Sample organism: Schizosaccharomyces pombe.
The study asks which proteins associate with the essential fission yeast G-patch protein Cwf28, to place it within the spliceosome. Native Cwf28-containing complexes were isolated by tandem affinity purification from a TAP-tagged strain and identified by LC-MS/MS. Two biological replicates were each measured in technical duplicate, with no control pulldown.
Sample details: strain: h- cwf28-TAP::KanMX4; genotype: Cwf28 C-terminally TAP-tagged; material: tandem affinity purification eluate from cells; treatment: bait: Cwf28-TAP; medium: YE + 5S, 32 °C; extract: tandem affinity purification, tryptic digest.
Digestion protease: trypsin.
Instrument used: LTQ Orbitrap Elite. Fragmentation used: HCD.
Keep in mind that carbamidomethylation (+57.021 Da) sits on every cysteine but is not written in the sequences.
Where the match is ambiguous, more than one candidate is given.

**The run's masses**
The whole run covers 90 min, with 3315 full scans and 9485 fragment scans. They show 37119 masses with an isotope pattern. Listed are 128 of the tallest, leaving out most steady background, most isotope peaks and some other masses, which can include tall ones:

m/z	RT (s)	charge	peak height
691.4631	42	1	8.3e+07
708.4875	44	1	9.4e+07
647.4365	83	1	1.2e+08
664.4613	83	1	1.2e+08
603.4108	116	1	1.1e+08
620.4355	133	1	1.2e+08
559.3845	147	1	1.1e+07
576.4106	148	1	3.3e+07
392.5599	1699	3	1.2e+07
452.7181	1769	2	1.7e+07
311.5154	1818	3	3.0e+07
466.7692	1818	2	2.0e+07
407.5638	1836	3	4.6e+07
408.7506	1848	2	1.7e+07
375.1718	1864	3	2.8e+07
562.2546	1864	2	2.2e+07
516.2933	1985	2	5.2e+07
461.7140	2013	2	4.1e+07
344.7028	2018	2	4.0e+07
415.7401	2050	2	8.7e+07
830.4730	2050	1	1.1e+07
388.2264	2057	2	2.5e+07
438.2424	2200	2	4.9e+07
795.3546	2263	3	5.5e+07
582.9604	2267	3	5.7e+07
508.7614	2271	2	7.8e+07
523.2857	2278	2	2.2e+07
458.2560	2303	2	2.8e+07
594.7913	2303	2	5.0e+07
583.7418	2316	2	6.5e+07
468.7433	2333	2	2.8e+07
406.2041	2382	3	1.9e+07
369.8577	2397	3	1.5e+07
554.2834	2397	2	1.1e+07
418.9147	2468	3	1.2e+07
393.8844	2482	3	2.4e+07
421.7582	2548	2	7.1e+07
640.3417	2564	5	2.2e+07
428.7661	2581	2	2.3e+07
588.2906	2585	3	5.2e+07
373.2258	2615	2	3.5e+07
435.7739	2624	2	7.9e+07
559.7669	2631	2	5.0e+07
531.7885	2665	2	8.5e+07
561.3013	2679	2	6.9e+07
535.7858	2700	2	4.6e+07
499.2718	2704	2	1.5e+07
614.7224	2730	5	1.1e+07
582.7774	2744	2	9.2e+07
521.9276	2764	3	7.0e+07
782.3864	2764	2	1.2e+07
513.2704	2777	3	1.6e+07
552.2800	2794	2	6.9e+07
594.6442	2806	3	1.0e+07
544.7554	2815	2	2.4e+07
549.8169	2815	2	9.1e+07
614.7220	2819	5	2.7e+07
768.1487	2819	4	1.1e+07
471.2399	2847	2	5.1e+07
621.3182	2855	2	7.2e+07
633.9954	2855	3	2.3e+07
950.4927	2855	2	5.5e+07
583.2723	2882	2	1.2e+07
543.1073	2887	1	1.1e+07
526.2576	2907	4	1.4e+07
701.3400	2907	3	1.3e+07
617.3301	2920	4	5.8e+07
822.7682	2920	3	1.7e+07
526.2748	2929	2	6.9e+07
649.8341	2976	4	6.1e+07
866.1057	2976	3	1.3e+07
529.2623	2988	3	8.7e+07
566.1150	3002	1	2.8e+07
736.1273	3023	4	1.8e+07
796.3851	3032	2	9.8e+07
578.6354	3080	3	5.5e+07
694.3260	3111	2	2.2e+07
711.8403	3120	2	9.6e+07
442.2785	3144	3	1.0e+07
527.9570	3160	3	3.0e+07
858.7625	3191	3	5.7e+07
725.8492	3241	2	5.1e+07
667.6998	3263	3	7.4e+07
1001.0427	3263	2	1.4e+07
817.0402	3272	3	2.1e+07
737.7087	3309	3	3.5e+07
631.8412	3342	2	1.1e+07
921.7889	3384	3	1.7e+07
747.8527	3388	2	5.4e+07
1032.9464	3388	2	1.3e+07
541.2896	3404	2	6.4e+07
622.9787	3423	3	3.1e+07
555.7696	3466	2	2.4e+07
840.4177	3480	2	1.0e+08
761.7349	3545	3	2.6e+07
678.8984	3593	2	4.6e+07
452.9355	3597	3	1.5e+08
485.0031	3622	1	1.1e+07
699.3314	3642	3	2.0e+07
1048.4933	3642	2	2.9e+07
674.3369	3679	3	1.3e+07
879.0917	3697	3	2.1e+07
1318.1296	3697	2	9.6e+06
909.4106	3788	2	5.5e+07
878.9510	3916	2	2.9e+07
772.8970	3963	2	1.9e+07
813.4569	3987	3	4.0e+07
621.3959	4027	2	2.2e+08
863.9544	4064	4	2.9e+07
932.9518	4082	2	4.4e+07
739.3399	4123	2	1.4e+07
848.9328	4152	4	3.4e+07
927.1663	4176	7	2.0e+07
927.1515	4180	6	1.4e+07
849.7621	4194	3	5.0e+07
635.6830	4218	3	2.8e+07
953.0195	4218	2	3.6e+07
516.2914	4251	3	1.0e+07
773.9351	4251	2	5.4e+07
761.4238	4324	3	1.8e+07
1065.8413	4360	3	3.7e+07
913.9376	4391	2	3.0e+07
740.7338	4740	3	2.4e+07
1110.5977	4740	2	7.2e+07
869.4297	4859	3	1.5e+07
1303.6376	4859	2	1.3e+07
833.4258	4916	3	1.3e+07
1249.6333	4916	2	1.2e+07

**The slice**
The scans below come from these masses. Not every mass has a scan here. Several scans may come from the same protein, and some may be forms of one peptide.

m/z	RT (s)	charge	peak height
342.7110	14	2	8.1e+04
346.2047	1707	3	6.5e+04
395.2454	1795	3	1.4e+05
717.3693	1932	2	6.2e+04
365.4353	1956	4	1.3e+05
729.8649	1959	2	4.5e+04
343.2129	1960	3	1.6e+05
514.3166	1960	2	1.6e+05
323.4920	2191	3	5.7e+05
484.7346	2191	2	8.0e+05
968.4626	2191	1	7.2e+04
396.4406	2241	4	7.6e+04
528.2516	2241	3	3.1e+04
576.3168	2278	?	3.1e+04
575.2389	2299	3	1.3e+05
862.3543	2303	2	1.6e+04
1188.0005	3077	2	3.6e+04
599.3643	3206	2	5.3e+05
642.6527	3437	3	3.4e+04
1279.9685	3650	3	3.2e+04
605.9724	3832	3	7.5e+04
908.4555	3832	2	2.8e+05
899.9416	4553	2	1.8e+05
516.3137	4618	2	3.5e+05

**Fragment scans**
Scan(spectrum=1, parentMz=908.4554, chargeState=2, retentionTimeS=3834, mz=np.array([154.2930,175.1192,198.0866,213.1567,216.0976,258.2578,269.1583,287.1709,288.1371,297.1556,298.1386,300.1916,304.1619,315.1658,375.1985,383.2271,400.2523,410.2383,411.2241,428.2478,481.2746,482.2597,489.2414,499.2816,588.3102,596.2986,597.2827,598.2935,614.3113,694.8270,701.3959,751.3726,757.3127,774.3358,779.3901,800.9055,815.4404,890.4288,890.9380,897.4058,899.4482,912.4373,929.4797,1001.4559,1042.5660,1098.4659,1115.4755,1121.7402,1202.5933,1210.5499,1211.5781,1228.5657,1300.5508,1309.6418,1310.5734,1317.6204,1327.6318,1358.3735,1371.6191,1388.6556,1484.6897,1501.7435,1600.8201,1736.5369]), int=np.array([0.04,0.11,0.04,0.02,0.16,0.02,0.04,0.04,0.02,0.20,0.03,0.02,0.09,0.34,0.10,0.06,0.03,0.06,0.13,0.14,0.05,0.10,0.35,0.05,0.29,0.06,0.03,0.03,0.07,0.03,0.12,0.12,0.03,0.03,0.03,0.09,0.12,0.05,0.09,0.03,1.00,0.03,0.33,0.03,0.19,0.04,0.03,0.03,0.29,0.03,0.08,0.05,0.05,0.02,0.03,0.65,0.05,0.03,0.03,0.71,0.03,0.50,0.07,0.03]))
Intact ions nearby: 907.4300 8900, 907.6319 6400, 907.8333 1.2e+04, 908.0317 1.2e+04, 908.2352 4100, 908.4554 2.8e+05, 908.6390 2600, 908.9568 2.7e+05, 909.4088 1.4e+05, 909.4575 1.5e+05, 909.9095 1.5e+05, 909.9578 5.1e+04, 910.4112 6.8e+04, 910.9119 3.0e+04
Peptide: QSVLADCLNNIVNAER
Conf.: confident
Source protein: Small ribosomal subunit protein uS8A (rps2201, P0CT58)
Ion assignments: 175.1192 is y1, 198.0866 is b2-H2O, 216.0976 is b2, 287.1709 is a3, 297.1556 is b3-H2O, 298.1386 is b3-NH3, 300.1916 is int SVL, 304.1619 is y2, 315.1658 is b3, 375.1985 is y3, 400.2523 is a4, 410.2383 is b4-H2O, 411.2241 is b4-NH3, 428.2478 is b4, 481.2746 is b5-H2O, 482.2597 is b5-NH3, 489.2414 is y4, 499.2816 is b5, 588.3102 is y5, 596.2986 is b6-H2O, 597.2827 is b6-NH3, 614.3113 is b6, 694.8270 is y12^2, 701.3959 is y6, 751.3726 is y13^2, 757.3127 is b7-NH3, 774.3358 is b7, 800.9055 is y14^2, 815.4404 is y7, 899.4482 is precursor-H2O^2, 929.4797 is y8, 1001.4559 is b9, 1042.5660 is y9, 1202.5933 is y10, 1211.5781 is b11-NH3, 1309.6418 is b12-H2O, 1317.6204 is y11, 1371.6191 is y12-NH3, 1388.6556 is y12, 1501.7435 is y13, 1600.8201 is y14

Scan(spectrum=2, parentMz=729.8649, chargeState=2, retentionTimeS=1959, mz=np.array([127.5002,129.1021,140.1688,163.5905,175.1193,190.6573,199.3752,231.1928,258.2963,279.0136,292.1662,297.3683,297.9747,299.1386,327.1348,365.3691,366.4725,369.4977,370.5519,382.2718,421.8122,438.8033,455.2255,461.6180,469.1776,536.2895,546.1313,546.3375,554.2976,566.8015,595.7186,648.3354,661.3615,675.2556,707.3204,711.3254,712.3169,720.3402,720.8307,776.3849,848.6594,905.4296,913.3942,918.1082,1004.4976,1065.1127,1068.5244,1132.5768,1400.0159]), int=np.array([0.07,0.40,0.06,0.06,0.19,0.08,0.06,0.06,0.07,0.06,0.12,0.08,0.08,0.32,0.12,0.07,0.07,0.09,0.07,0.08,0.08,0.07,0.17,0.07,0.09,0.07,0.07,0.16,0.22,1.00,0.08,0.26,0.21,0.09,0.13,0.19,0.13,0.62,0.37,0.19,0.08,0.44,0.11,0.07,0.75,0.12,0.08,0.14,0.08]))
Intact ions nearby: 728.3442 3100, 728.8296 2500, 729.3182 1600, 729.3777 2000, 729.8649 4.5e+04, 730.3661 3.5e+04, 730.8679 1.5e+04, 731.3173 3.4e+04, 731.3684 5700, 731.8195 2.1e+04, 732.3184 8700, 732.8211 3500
Peptide: YYKVEDDGSVKR
Conf.: confident
Source protein: Ubiquitin-ribosomal protein eS31A fusion protein (ubi3, P0C016) (or a close relative)
Ion assignments: 175.1193 is y1, 292.1662 is int YK, 299.1386 is a2, 327.1348 is b2, 455.2255 is b3, 536.2895 is b4-H2O, 546.3375 is y5, 554.2976 is b4, 566.8015 is y10^2, 648.3354 is y11^2, 661.3615 is y6, 776.3849 is y7, 905.4296 is y8, 913.3942 is b7, 1004.4976 is y9, 1132.5768 is y10

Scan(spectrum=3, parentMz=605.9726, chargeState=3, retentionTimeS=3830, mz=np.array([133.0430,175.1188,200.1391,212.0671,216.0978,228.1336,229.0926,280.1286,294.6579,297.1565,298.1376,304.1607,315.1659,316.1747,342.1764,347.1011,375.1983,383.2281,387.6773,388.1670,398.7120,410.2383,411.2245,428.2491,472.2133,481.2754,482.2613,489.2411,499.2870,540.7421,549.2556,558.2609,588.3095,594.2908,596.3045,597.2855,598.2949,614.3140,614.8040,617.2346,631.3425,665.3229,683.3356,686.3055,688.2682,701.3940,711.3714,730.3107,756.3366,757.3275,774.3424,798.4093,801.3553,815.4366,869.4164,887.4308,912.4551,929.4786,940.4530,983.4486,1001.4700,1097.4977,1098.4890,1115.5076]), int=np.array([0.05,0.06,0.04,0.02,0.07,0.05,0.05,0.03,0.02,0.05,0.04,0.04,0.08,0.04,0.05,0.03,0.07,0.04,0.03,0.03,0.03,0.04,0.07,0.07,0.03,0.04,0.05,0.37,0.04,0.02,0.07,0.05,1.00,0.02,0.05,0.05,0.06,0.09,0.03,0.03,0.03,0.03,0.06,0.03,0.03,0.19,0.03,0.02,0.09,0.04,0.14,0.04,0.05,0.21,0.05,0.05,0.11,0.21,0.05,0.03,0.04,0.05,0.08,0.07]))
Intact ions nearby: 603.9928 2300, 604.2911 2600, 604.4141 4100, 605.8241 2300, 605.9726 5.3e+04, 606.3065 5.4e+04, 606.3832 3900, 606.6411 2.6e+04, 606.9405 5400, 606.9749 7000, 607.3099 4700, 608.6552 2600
Same neutral mass as scan 1, in a different charge state and at about the same time. Shared peaks include scan 1's y1, y2, y3, y4, y5, y6, y7 and y8.
Peptide: QSVLADCLNNIVNAER
Conf.: confident
Source protein: Small ribosomal subunit protein uS8A (rps2201, P0CT58)
Ion assignments: 133.0430 is imm C(cam), 175.1188 is y1, 200.1391 is int LN-CO, 216.0978 is b2, 228.1336 is int LN, 229.0926 is int NN, 294.6579 is y5^2, 297.1565 is b3-H2O, 298.1376 is b3-NH3, 304.1607 is y2, 315.1659 is b3, 342.1764 is int LNN, 347.1011 is int ADC, 375.1983 is y3, 388.1670 is int CLN, 410.2383 is b4-H2O, 411.2245 is b4-NH3, 428.2491 is b4, 472.2133 is y4-NH3, 481.2754 is b5-H2O, 482.2613 is b5-NH3, 489.2411 is y4, 499.2870 is b5, 588.3095 is y5, 596.3045 is b6-H2O, 597.2855 is b6-NH3, 614.3140 is b6, 701.3940 is y6, 756.3366 is b7-H2O, 774.3424 is b7, 798.4093 is y7-NH3, 815.4366 is y7, 869.4164 is b8-H2O, 887.4308 is b8, 912.4551 is y8-NH3, 929.4786 is y8, 1001.4700 is b9, 1097.4977 is b10-H2O, 1098.4890 is b10-NH3, 1115.5076 is b10

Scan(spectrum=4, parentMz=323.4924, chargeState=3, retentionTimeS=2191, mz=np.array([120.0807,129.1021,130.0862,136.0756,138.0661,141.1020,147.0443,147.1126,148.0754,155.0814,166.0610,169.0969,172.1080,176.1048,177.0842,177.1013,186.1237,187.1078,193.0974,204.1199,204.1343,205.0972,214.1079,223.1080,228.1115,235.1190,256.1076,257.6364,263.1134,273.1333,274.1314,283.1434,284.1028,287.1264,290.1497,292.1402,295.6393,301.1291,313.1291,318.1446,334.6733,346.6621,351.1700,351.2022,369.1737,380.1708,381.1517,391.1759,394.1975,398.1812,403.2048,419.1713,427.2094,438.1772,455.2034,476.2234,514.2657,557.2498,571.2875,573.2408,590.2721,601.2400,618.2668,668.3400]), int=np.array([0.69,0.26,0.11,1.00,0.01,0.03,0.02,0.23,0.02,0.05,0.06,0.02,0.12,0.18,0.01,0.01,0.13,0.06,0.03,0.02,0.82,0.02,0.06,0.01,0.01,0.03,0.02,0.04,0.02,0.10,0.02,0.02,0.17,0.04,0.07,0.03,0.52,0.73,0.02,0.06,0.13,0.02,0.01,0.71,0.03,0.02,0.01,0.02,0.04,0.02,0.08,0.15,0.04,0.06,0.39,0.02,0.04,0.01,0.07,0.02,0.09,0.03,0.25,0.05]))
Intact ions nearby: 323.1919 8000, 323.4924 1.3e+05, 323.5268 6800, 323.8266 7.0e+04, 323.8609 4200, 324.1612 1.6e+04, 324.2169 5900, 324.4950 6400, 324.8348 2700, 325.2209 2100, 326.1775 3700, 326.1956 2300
Peptide: YHPGYFGK
Conf.: confident
Source protein: Large ribosomal subunit protein uL15A (rpl2802, P36585) (or a close relative)
Ion assignments: 120.0807 is imm F, 129.1021 is y1-H2O, 130.0862 is y1-NH3, 136.0756 is imm Y, 147.1126 is y1, 155.0814 is int PG, 176.1048 is y3^2, 177.1013 is int FG-CO, 186.1237 is y2-H2O, 187.1078 is y2-NH3, 204.1343 is y2, 205.0972 is int FG, 235.1190 is int HP, 257.6364 is y4^2, 273.1333 is a2, 292.1402 is int HPG, 301.1291 is b2, 318.1446 is int PGY, 334.6733 is y6^2, 351.2022 is y3, 380.1708 is b3-H2O, 398.1812 is b3, 403.2048 is y7^2, 427.2094 is a4, 455.2034 is b4, 514.2657 is y4, 571.2875 is y5, 590.2721 is a5, 618.2668 is b5, 668.3400 is y6

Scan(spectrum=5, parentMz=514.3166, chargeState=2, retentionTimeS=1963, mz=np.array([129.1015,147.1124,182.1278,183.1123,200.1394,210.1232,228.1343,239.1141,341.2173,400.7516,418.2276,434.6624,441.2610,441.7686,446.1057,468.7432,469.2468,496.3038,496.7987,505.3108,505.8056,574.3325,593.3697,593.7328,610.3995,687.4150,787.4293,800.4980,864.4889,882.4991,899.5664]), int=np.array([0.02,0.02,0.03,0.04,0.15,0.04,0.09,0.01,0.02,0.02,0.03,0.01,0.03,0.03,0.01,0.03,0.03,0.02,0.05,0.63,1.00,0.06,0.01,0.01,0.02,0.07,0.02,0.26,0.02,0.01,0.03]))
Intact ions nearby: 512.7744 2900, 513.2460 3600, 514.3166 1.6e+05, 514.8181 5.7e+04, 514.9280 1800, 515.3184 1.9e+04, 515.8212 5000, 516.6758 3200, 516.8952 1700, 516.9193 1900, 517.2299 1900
Peptide: QVLIRPSSK
Conf.: confident
Source protein: Small ribosomal subunit protein uS8A (rps2201, P0CT58)
Ion assignments: 129.1015 is y1-H2O, 147.1124 is y1, 200.1394 is a2, 210.1232 is b2-H2O, 228.1343 is b2, 341.2173 is b3, 400.7516 is y7^2, 418.2276 is y4, 441.2610 is b8^2, 441.7686 is y8-NH3^2, 505.3108 is precursor-H2O^2, 505.8056 is precursor-NH3^2, 574.3325 is y5, 593.3697 is b5-NH3, 610.3995 is b5, 687.4150 is y6, 800.4980 is y7, 864.4889 is b8-NH3, 899.5664 is y8

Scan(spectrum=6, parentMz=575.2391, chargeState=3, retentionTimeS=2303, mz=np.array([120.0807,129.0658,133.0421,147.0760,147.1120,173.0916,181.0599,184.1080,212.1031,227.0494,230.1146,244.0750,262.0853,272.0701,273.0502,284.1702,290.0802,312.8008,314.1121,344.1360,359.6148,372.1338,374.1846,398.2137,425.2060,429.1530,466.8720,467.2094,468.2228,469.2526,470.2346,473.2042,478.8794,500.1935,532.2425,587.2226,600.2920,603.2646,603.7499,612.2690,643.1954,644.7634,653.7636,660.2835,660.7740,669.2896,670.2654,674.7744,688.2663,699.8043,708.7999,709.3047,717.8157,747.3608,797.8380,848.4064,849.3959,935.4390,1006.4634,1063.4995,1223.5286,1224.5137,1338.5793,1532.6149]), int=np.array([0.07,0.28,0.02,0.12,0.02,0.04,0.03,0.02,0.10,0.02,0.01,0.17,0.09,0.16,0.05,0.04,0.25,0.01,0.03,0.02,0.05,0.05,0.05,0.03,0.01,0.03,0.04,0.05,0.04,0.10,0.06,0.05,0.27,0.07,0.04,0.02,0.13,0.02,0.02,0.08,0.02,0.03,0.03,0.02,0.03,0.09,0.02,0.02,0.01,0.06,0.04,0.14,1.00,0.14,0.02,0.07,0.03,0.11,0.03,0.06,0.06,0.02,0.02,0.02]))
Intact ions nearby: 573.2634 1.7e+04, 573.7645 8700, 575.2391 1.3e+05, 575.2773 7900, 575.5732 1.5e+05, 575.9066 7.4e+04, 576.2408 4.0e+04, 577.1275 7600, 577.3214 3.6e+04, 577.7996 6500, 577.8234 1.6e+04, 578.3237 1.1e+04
Peptide: ECPNCGASTFMANHK
Conf.: confident
Source protein: Ubiquitin-ribosomal protein eS31A fusion protein (ubi3, P0C016) (or a close relative)
Ion assignments: 120.0807 is imm F, 129.0658 is int GA, 133.0421 is imm C(cam), 147.1120 is y1, 184.1080 is int PN-CO, 212.1031 is int PN, 262.0853 is a2, 272.0701 is b2-H2O, 284.1702 is y2, 290.0802 is b2, 372.1338 is int CPN, 374.1846 is y6^2, 398.2137 is y3, 429.1530 is int PNCG, 468.2228 is y8^2, 469.2526 is y4, 478.8794 is y13^3, 500.1935 is int PNCGA, 587.2226 is int PNCGAS, 600.2920 is y5, 603.2646 is y11-H2O^2, 603.7499 is y11-NH3^2, 612.2690 is y11^2, 643.1954 is b5-H2O, 660.2835 is y12-H2O^2, 660.7740 is y12-NH3^2, 669.2896 is y12^2, 709.3047 is y13-NH3^2, 717.8157 is y13^2, 747.3608 is y6, 797.8380 is y14^2, 848.4064 is y7, 935.4390 is y8, 1063.4995 is y10, 1223.5286 is y11

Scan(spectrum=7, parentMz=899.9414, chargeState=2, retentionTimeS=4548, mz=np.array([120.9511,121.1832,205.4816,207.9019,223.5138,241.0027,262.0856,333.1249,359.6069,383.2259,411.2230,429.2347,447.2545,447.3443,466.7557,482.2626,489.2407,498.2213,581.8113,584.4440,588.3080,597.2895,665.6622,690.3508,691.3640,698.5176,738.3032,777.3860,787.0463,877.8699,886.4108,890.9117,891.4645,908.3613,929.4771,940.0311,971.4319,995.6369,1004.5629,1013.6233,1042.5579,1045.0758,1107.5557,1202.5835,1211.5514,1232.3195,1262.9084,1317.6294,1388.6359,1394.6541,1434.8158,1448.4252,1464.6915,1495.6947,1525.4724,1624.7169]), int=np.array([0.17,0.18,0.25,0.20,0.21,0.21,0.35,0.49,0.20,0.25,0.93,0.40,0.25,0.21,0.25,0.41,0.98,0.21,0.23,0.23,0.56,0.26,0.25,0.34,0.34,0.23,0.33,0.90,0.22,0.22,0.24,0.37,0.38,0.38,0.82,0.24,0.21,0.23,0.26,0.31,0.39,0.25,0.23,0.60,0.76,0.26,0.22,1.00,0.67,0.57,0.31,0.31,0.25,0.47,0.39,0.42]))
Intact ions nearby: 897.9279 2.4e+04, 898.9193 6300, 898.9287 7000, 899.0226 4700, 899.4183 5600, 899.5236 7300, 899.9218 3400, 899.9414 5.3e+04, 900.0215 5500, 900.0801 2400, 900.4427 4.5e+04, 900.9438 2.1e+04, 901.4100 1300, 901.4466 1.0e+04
Relative to scan 3, the neutral mass is about 17.03 Da lighter. Recurring here: that scan's y4, y5 and y8. Moved by the same mass: scan 3's b4 to 411.2230, b5 to 482.2626, b6 to 597.2895.
Peptide: [Gln->pyro-Glu]-QSVLADCLNNIVNAER
Conf.: confident
Source protein: Small ribosomal subunit protein uS8A (rps2201, P0CT58)
Ion assignments: 383.2259 is a4, 411.2230 is b4, 482.2626 is b5, 489.2407 is y4, 588.3080 is y5, 597.2895 is b6, 929.4771 is y8, 1042.5579 is y9, 1202.5835 is y10, 1211.5514 is b11, 1317.6294 is y11, 1388.6359 is y12, 1495.6947 is b14

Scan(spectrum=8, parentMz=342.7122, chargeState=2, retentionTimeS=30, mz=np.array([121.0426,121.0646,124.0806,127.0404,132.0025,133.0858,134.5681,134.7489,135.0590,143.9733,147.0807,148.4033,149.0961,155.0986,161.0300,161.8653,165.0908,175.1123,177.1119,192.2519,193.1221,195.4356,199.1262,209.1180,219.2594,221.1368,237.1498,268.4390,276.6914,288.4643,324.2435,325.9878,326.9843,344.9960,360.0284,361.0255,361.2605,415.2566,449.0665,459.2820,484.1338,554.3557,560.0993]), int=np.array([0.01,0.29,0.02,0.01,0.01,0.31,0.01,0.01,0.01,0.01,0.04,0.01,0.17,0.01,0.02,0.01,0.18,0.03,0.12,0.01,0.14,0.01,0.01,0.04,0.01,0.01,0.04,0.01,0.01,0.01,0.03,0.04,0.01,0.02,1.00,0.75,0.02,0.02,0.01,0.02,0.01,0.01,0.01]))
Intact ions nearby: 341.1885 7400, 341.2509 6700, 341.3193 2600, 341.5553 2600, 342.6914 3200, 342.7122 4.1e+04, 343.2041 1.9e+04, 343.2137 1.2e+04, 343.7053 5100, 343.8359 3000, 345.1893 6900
Peptide: unknown

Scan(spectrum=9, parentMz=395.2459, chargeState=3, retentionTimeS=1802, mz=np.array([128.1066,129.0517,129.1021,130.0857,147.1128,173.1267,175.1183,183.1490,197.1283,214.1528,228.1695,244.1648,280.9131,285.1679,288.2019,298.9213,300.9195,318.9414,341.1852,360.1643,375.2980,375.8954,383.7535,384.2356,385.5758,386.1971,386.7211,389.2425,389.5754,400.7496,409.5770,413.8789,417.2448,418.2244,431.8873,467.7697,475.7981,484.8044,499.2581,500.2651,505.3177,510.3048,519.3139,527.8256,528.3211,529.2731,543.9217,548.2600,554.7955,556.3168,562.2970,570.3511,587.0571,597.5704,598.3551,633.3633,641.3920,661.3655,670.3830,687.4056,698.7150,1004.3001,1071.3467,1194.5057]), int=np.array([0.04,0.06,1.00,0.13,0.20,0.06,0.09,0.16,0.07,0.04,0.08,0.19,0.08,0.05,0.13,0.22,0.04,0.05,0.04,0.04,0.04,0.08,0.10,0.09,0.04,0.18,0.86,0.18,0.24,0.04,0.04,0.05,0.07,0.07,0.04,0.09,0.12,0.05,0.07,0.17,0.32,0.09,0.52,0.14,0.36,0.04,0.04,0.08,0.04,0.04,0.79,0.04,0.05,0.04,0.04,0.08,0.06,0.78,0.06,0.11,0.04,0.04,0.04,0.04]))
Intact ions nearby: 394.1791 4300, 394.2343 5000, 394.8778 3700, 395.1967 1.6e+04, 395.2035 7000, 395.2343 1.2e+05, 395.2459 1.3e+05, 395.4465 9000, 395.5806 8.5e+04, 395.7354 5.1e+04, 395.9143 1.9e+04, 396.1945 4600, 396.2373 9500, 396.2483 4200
Relative to scan 5, the neutral mass is about 156.10 Da heavier. Shared peaks include that scan's y1, y4, y6 and y7^2. Shifted by that mass, divided by the ion's charge: that scan's b2 to 384.2356 (b3 here), b8^2 to 519.3139 (b9^2 here).
Peptide: RQVLIRPSSK
Conf.: leaning
Source protein: Small ribosomal subunit protein uS8A (rps2201, P0CT58), if the peptide is right
Ion assignments: 129.1021 is y1-H2O, 130.0857 is y1-NH3, 147.1128 is y1, 285.1679 is b2, 383.7535 is b6^2, 384.2356 is b3, 389.2425 is precursor-H2O^3, 389.5754 is precursor-NH3^3, 400.7496 is y7^2, 418.2244 is y4, 475.7981 is b8^2, 505.3177 is y9-H2O^2, 510.3048 is b9-H2O^2, 519.3139 is b9^2, 556.3168 is y5-H2O, 670.3830 is y6-NH3, 687.4056 is y6

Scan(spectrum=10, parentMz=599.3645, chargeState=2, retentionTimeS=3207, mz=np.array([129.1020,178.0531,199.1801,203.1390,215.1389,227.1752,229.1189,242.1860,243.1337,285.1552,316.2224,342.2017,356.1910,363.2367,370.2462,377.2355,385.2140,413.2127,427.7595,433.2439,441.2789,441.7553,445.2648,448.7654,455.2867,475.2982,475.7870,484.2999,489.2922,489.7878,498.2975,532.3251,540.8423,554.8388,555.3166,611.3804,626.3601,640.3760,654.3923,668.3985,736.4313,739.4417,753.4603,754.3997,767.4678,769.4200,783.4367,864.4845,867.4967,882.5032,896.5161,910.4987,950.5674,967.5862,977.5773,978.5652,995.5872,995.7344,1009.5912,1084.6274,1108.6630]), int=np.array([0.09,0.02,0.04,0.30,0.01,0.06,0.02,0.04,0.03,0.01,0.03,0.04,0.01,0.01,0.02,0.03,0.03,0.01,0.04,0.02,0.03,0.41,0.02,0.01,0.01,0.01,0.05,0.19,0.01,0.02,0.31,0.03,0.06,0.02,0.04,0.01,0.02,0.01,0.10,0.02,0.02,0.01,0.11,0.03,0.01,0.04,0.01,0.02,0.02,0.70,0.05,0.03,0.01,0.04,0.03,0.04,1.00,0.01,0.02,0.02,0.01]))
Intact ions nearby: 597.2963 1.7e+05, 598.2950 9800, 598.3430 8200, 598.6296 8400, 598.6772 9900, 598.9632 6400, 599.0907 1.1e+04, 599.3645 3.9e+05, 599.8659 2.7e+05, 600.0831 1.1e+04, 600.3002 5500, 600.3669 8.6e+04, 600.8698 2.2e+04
Peptide: IKQAGGVVELIA
Conf.: confident
Source protein: Large ribosomal subunit protein uL15A (rpl2802, P36585) (or a close relative)
Ion assignments: 199.1801 is int LI-CO, 203.1390 is y2, 215.1389 is int EL-CO, 227.1752 is int LI, 229.1189 is int VE, 242.1860 is b2, 243.1337 is int EL, 285.1552 is int AGGV, 316.2224 is y3, 342.2017 is int VEL, 370.2462 is b3, 377.2355 is b8^2, 433.2439 is b9-NH3^2, 441.2789 is b4, 441.7553 is b9^2, 445.2648 is y4, 455.2867 is int VELI, 489.2922 is b10-H2O^2, 489.7878 is b10-NH3^2, 498.2975 is b5, 554.8388 is b11^2, 654.3923 is b7, 736.4313 is b8-NH3, 753.4603 is b8, 864.4845 is b9-H2O, 882.5032 is b9, 967.5862 is a10, 977.5773 is b10-H2O, 978.5652 is b10-NH3, 995.5872 is b10, 1084.6274 is y11, 1108.6630 is b11

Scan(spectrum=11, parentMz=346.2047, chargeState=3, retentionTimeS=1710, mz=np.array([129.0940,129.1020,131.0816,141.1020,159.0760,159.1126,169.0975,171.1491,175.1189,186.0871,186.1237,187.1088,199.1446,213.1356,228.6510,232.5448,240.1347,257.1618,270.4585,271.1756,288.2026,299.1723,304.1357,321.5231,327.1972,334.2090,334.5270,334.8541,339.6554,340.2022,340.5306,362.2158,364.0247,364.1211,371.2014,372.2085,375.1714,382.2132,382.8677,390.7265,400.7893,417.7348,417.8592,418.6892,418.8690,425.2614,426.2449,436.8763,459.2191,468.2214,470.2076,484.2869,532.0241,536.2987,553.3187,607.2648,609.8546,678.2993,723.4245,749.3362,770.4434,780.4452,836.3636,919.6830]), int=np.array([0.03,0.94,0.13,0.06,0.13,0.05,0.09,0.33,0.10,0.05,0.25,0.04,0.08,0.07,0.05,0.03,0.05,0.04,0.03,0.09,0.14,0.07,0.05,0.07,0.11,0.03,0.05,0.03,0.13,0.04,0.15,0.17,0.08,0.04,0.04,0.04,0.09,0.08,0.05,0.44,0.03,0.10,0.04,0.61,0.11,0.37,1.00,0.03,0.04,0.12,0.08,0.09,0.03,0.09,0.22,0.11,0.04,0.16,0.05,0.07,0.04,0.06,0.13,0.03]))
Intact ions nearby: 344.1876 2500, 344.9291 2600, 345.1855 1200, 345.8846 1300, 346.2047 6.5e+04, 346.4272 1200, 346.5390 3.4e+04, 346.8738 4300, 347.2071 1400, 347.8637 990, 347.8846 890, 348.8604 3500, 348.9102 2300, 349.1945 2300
Peptide: GKAGGLQHLR
Conf.: confident
Source protein: Large ribosomal subunit protein uL15A (rpl2802, P36585) (or a close relative)
Ion assignments: 169.0975 is b2-NH3, 175.1189 is y1, 186.0871 is int AGG, 186.1237 is b2, 213.1356 is y3^2, 240.1347 is b3-NH3, 257.1618 is b3, 271.1756 is y2-NH3, 288.2026 is y2, 299.1723 is int GLQ, 327.1972 is y9^3, 340.2022 is precursor-H2O^3, 340.5306 is precursor-NH3^3, 362.2158 is y6^2, 371.2014 is b5, 382.2132 is y7-NH3^2, 390.7265 is y7^2, 417.7348 is y8-NH3^2, 425.2614 is y3, 426.2449 is y8^2, 484.2869 is b6, 553.3187 is y4, 723.4245 is y6, 780.4452 is y7

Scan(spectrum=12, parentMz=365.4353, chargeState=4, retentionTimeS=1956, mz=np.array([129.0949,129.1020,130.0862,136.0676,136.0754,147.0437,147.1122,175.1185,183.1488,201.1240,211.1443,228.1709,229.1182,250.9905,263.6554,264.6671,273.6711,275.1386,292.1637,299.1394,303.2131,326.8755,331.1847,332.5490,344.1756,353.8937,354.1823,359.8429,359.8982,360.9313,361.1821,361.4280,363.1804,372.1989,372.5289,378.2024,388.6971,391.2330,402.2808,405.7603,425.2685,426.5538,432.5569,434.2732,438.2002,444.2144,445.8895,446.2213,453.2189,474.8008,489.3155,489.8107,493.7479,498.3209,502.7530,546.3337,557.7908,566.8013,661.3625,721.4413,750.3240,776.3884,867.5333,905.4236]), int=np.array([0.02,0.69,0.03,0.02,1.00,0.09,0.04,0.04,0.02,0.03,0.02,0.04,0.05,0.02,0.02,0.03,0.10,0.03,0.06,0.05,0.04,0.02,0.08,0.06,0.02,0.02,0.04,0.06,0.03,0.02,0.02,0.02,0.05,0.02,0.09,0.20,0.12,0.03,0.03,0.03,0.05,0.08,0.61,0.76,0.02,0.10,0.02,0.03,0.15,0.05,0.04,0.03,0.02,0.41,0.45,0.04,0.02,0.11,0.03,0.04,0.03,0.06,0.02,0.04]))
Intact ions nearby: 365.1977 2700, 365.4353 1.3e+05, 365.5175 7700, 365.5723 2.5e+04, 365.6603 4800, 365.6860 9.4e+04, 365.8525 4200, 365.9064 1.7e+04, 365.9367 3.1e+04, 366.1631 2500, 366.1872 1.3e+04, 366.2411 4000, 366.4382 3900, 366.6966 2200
The same neutral mass as scan 2, at another charge and at about the same time. The peaks in common include that scan's y1, y5, y6, y7, y8 and y10^2.
Peptide: YYKVEDDGSVKR
Conf.: confident
Source protein: Ubiquitin-ribosomal protein eS31A fusion protein (ubi3, P0C016) (or a close relative)
Ion assignments: 136.0754 is imm Y, 175.1185 is y1, 201.1240 is int VE-CO, 228.1709 is int KV, 229.1182 is int VE, 264.6671 is y5-H2O^2, 273.6711 is y5^2, 292.1637 is int YK, 299.1394 is a2, 303.2131 is y2, 331.1847 is y6^2, 360.9313 is precursor-H2O^4, 361.1821 is precursor-NH3^4, 378.2024 is y10^3, 388.6971 is y7^2, 391.2330 is int YKV, 402.2808 is y3, 432.5569 is y11^3, 438.2002 is b3-NH3, 444.2144 is y8-H2O^2, 453.2189 is y8^2, 489.3155 is y4, 493.7479 is y9-H2O^2, 502.7530 is y9^2, 546.3337 is y5, 557.7908 is y10-H2O^2, 566.8013 is y10^2, 661.3625 is y6, 776.3884 is y7, 905.4236 is y8

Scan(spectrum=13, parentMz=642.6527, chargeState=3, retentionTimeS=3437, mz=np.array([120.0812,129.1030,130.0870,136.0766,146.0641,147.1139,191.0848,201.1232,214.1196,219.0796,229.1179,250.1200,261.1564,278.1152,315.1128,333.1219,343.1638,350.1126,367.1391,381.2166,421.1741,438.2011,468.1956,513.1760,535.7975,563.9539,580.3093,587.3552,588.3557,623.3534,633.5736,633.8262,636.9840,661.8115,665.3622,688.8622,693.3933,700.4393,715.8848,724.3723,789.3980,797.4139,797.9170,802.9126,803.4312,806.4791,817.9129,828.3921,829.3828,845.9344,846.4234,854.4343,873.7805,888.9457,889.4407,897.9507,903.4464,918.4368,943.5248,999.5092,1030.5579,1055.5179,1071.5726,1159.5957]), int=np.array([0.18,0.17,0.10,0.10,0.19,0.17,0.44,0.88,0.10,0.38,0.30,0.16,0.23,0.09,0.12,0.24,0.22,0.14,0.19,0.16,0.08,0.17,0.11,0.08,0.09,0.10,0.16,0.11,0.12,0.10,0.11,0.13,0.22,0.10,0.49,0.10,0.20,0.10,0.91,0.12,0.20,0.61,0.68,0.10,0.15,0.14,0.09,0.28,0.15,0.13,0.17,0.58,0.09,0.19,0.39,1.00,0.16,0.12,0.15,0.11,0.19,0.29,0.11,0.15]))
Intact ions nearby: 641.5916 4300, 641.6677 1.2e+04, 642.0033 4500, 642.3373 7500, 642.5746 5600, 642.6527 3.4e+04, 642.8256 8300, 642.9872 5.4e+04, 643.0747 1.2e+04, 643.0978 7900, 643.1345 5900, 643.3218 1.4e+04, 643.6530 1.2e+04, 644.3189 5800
Peptide: MSNYTGLESHLAQLSFK
Conf.: confident
Source protein: Uncharacterized protein PB7E8.02 (SPBPB7E8.02, Q9C0V4)
Ion assignments: 120.0812 is imm F, 129.1030 is y1-H2O, 130.0870 is y1-NH3, 136.0766 is imm Y, 147.1139 is y1, 191.0848 is a2, 201.1232 is int LS, 219.0796 is b2, 250.1200 is int NY-CO, 278.1152 is int NY, 315.1128 is b3-H2O, 333.1219 is b3, 381.2166 is y3, 580.3093 is y10^2, 636.9840 is precursor-NH3^3, 665.3622 is y12^2, 693.3933 is y6, 715.8848 is y13^2, 797.4139 is y14^2, 797.9170 is y14^2 isotope, 806.4791 is y7, 845.9344 is y15-NH3^2, 854.4343 is y15^2, 888.9457 is y16-H2O^2, 889.4407 is y16-NH3^2, 897.9507 is y16^2, 943.5248 is y8, 1030.5579 is y9, 1159.5957 is y10

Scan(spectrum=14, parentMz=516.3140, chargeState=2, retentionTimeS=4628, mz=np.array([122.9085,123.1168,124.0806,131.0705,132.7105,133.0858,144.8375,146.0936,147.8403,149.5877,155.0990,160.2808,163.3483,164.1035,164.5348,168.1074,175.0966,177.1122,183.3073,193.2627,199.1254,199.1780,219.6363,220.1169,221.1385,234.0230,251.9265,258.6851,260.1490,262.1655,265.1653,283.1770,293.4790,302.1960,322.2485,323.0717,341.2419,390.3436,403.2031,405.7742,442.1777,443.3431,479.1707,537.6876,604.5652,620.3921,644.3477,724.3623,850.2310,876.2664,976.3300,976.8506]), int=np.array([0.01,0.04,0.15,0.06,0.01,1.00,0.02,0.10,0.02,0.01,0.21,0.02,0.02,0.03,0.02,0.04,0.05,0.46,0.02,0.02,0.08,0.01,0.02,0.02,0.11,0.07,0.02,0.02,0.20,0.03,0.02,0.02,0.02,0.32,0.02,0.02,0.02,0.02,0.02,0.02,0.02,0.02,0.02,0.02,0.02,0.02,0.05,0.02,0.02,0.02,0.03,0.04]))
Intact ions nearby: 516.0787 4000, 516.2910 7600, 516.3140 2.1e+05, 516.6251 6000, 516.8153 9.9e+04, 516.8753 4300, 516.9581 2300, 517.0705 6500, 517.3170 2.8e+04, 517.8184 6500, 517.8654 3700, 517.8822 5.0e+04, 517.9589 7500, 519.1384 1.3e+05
Peptide: none found

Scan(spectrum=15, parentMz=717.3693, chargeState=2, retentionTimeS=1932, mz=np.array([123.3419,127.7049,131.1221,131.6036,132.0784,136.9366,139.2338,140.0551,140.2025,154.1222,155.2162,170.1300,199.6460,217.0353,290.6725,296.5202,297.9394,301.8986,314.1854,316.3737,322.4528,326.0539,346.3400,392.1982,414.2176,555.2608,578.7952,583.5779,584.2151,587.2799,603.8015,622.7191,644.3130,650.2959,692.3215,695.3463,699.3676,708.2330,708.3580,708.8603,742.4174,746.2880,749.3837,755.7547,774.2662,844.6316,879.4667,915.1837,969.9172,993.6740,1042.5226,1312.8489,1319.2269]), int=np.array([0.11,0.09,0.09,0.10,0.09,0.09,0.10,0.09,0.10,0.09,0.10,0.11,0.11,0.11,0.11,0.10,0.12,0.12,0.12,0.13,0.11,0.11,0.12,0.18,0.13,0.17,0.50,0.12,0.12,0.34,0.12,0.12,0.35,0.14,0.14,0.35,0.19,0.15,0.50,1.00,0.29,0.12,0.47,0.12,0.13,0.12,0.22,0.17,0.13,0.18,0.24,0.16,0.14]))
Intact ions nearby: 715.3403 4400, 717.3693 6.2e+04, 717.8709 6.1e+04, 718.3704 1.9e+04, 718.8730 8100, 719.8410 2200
Peptide: LRTGNTVHYNMK
Conf.: fairly confident
Source protein: Large ribosomal subunit protein eL39 (rpl39, P05767)
Ion assignments: 392.1982 is y3, 555.2608 is y4, 578.7952 is b10^2, 644.3130 is b11^2, 692.3215 is y5, 708.3580 is precursor-H2O^2, 708.8603 is precursor-NH3^2, 742.4174 is b7, 879.4667 is b8, 1042.5226 is b9

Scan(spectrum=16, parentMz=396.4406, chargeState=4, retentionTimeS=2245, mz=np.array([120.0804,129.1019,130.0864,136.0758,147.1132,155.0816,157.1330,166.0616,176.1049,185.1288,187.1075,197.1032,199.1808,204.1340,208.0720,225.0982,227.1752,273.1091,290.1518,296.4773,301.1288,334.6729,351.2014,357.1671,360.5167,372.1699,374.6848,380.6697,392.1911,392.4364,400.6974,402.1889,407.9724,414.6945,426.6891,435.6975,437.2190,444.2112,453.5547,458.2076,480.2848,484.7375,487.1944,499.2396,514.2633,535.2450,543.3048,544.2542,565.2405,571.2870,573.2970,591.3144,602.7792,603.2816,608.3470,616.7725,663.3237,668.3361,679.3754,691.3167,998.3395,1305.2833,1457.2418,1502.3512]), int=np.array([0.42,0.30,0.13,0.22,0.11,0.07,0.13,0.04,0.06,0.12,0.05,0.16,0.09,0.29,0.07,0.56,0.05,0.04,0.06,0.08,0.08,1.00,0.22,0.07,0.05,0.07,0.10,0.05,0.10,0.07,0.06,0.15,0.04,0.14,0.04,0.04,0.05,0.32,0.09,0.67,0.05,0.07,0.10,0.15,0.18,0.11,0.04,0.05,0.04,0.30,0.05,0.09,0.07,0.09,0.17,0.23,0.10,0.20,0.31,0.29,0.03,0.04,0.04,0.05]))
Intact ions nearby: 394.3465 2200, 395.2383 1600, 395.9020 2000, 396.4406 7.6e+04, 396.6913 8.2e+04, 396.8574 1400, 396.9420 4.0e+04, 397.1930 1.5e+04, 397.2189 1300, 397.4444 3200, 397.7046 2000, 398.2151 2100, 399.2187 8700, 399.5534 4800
Against scan 4, the neutral mass is about 614.28 Da heavier. Shared peaks include that scan's y1, y2, y3, y3^2, y4, y5, y6 and y6^2.
Peptide: SHFDKYHPGYFGK
Conf.: confident
Source protein: Large ribosomal subunit protein uL15A (rpl2802, P36585) (or a close relative)
Ion assignments: 120.0804 is imm F, 129.1019 is y1-H2O, 130.0864 is y1-NH3, 136.0758 is imm Y, 147.1132 is y1, 155.0816 is int PG, 176.1049 is y3^2, 187.1075 is y2-NH3, 197.1032 is a2, 204.1340 is y2, 225.0982 is b2, 301.1288 is int YH, 334.6729 is y6^2, 351.2014 is y3, 357.1671 is b9^3, 372.1699 is b3, 374.6848 is y12^4, 380.6697 is b6-H2O^2, 392.1911 is precursor-NH3^4, 453.5547 is y11^3, 458.2076 is b7^2, 484.7375 is y8^2, 487.1944 is b4, 499.2396 is y12^3, 514.2633 is y4, 535.2450 is b9^2, 544.2542 is int DKYH, 571.2870 is y5, 616.7725 is b10^2, 668.3361 is y6

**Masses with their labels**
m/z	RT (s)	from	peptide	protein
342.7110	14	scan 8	no label	-
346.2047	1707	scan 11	GKAGGLQHLR	rpl2802 (or a close relative)
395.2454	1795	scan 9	RQVLIRPSSK (uncertain)	rps2201, if the peptide is right
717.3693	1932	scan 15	LRTGNTVHYNMK	rpl39
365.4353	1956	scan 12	YYKVEDDGSVKR	ubi3 (or a close relative)
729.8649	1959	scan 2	YYKVEDDGSVKR	ubi3 (or a close relative)
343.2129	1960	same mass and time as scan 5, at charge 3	QVLIRPSSK	rps2201
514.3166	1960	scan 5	QVLIRPSSK	rps2201
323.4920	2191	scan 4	YHPGYFGK	rpl2802 (or a close relative)
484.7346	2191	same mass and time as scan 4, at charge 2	YHPGYFGK	rpl2802 (or a close relative)
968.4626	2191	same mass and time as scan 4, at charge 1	YHPGYFGK	rpl2802 (or a close relative)
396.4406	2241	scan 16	SHFDKYHPGYFGK	rpl2802 (or a close relative)
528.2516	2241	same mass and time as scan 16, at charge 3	SHFDKYHPGYFGK	rpl2802 (or a close relative)
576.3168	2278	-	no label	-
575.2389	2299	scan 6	ECPNCGASTFMANHK	ubi3 (or a close relative)
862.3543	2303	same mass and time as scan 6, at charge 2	ECPNCGASTFMANHK	ubi3 (or a close relative)
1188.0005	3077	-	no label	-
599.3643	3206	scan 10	IKQAGGVVELIA	rpl2802 (or a close relative)
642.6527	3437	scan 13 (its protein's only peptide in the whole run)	MSNYTGLESHLAQLSFK	SPBPB7E8.02 (rests on one peptide)
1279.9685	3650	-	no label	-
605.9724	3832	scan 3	QSVLADCLNNIVNAER	rps2201
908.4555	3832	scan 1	QSVLADCLNNIVNAER	rps2201
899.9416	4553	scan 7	[Gln->pyro-Glu]-QSVLADCLNNIVNAER	rps2201
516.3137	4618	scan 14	no label	-

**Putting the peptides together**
- Scans 1, 3, 5 and 7: 2 peptides of Small ribosomal subunit protein uS8A (rps2201, P0CT58). These scans cover residues 4-19 and 24-32 of its 130 residues. Scan 9 may belong here too.
- Scans 2, 6 and 12: 2 peptides of Ubiquitin-ribosomal protein eS31A fusion protein (ubi3, P0C016). These scans cover residues 105-116 and 120-134 of its 150 residues. Each could also come from a close relative.
- Scans 4, 10, 11 and 16: 4 peptides of Large ribosomal subunit protein uL15A (rpl2802, P36585). These scans cover residues 33-55 and 137-148 of its 148 residues. Each could also come from a close relative.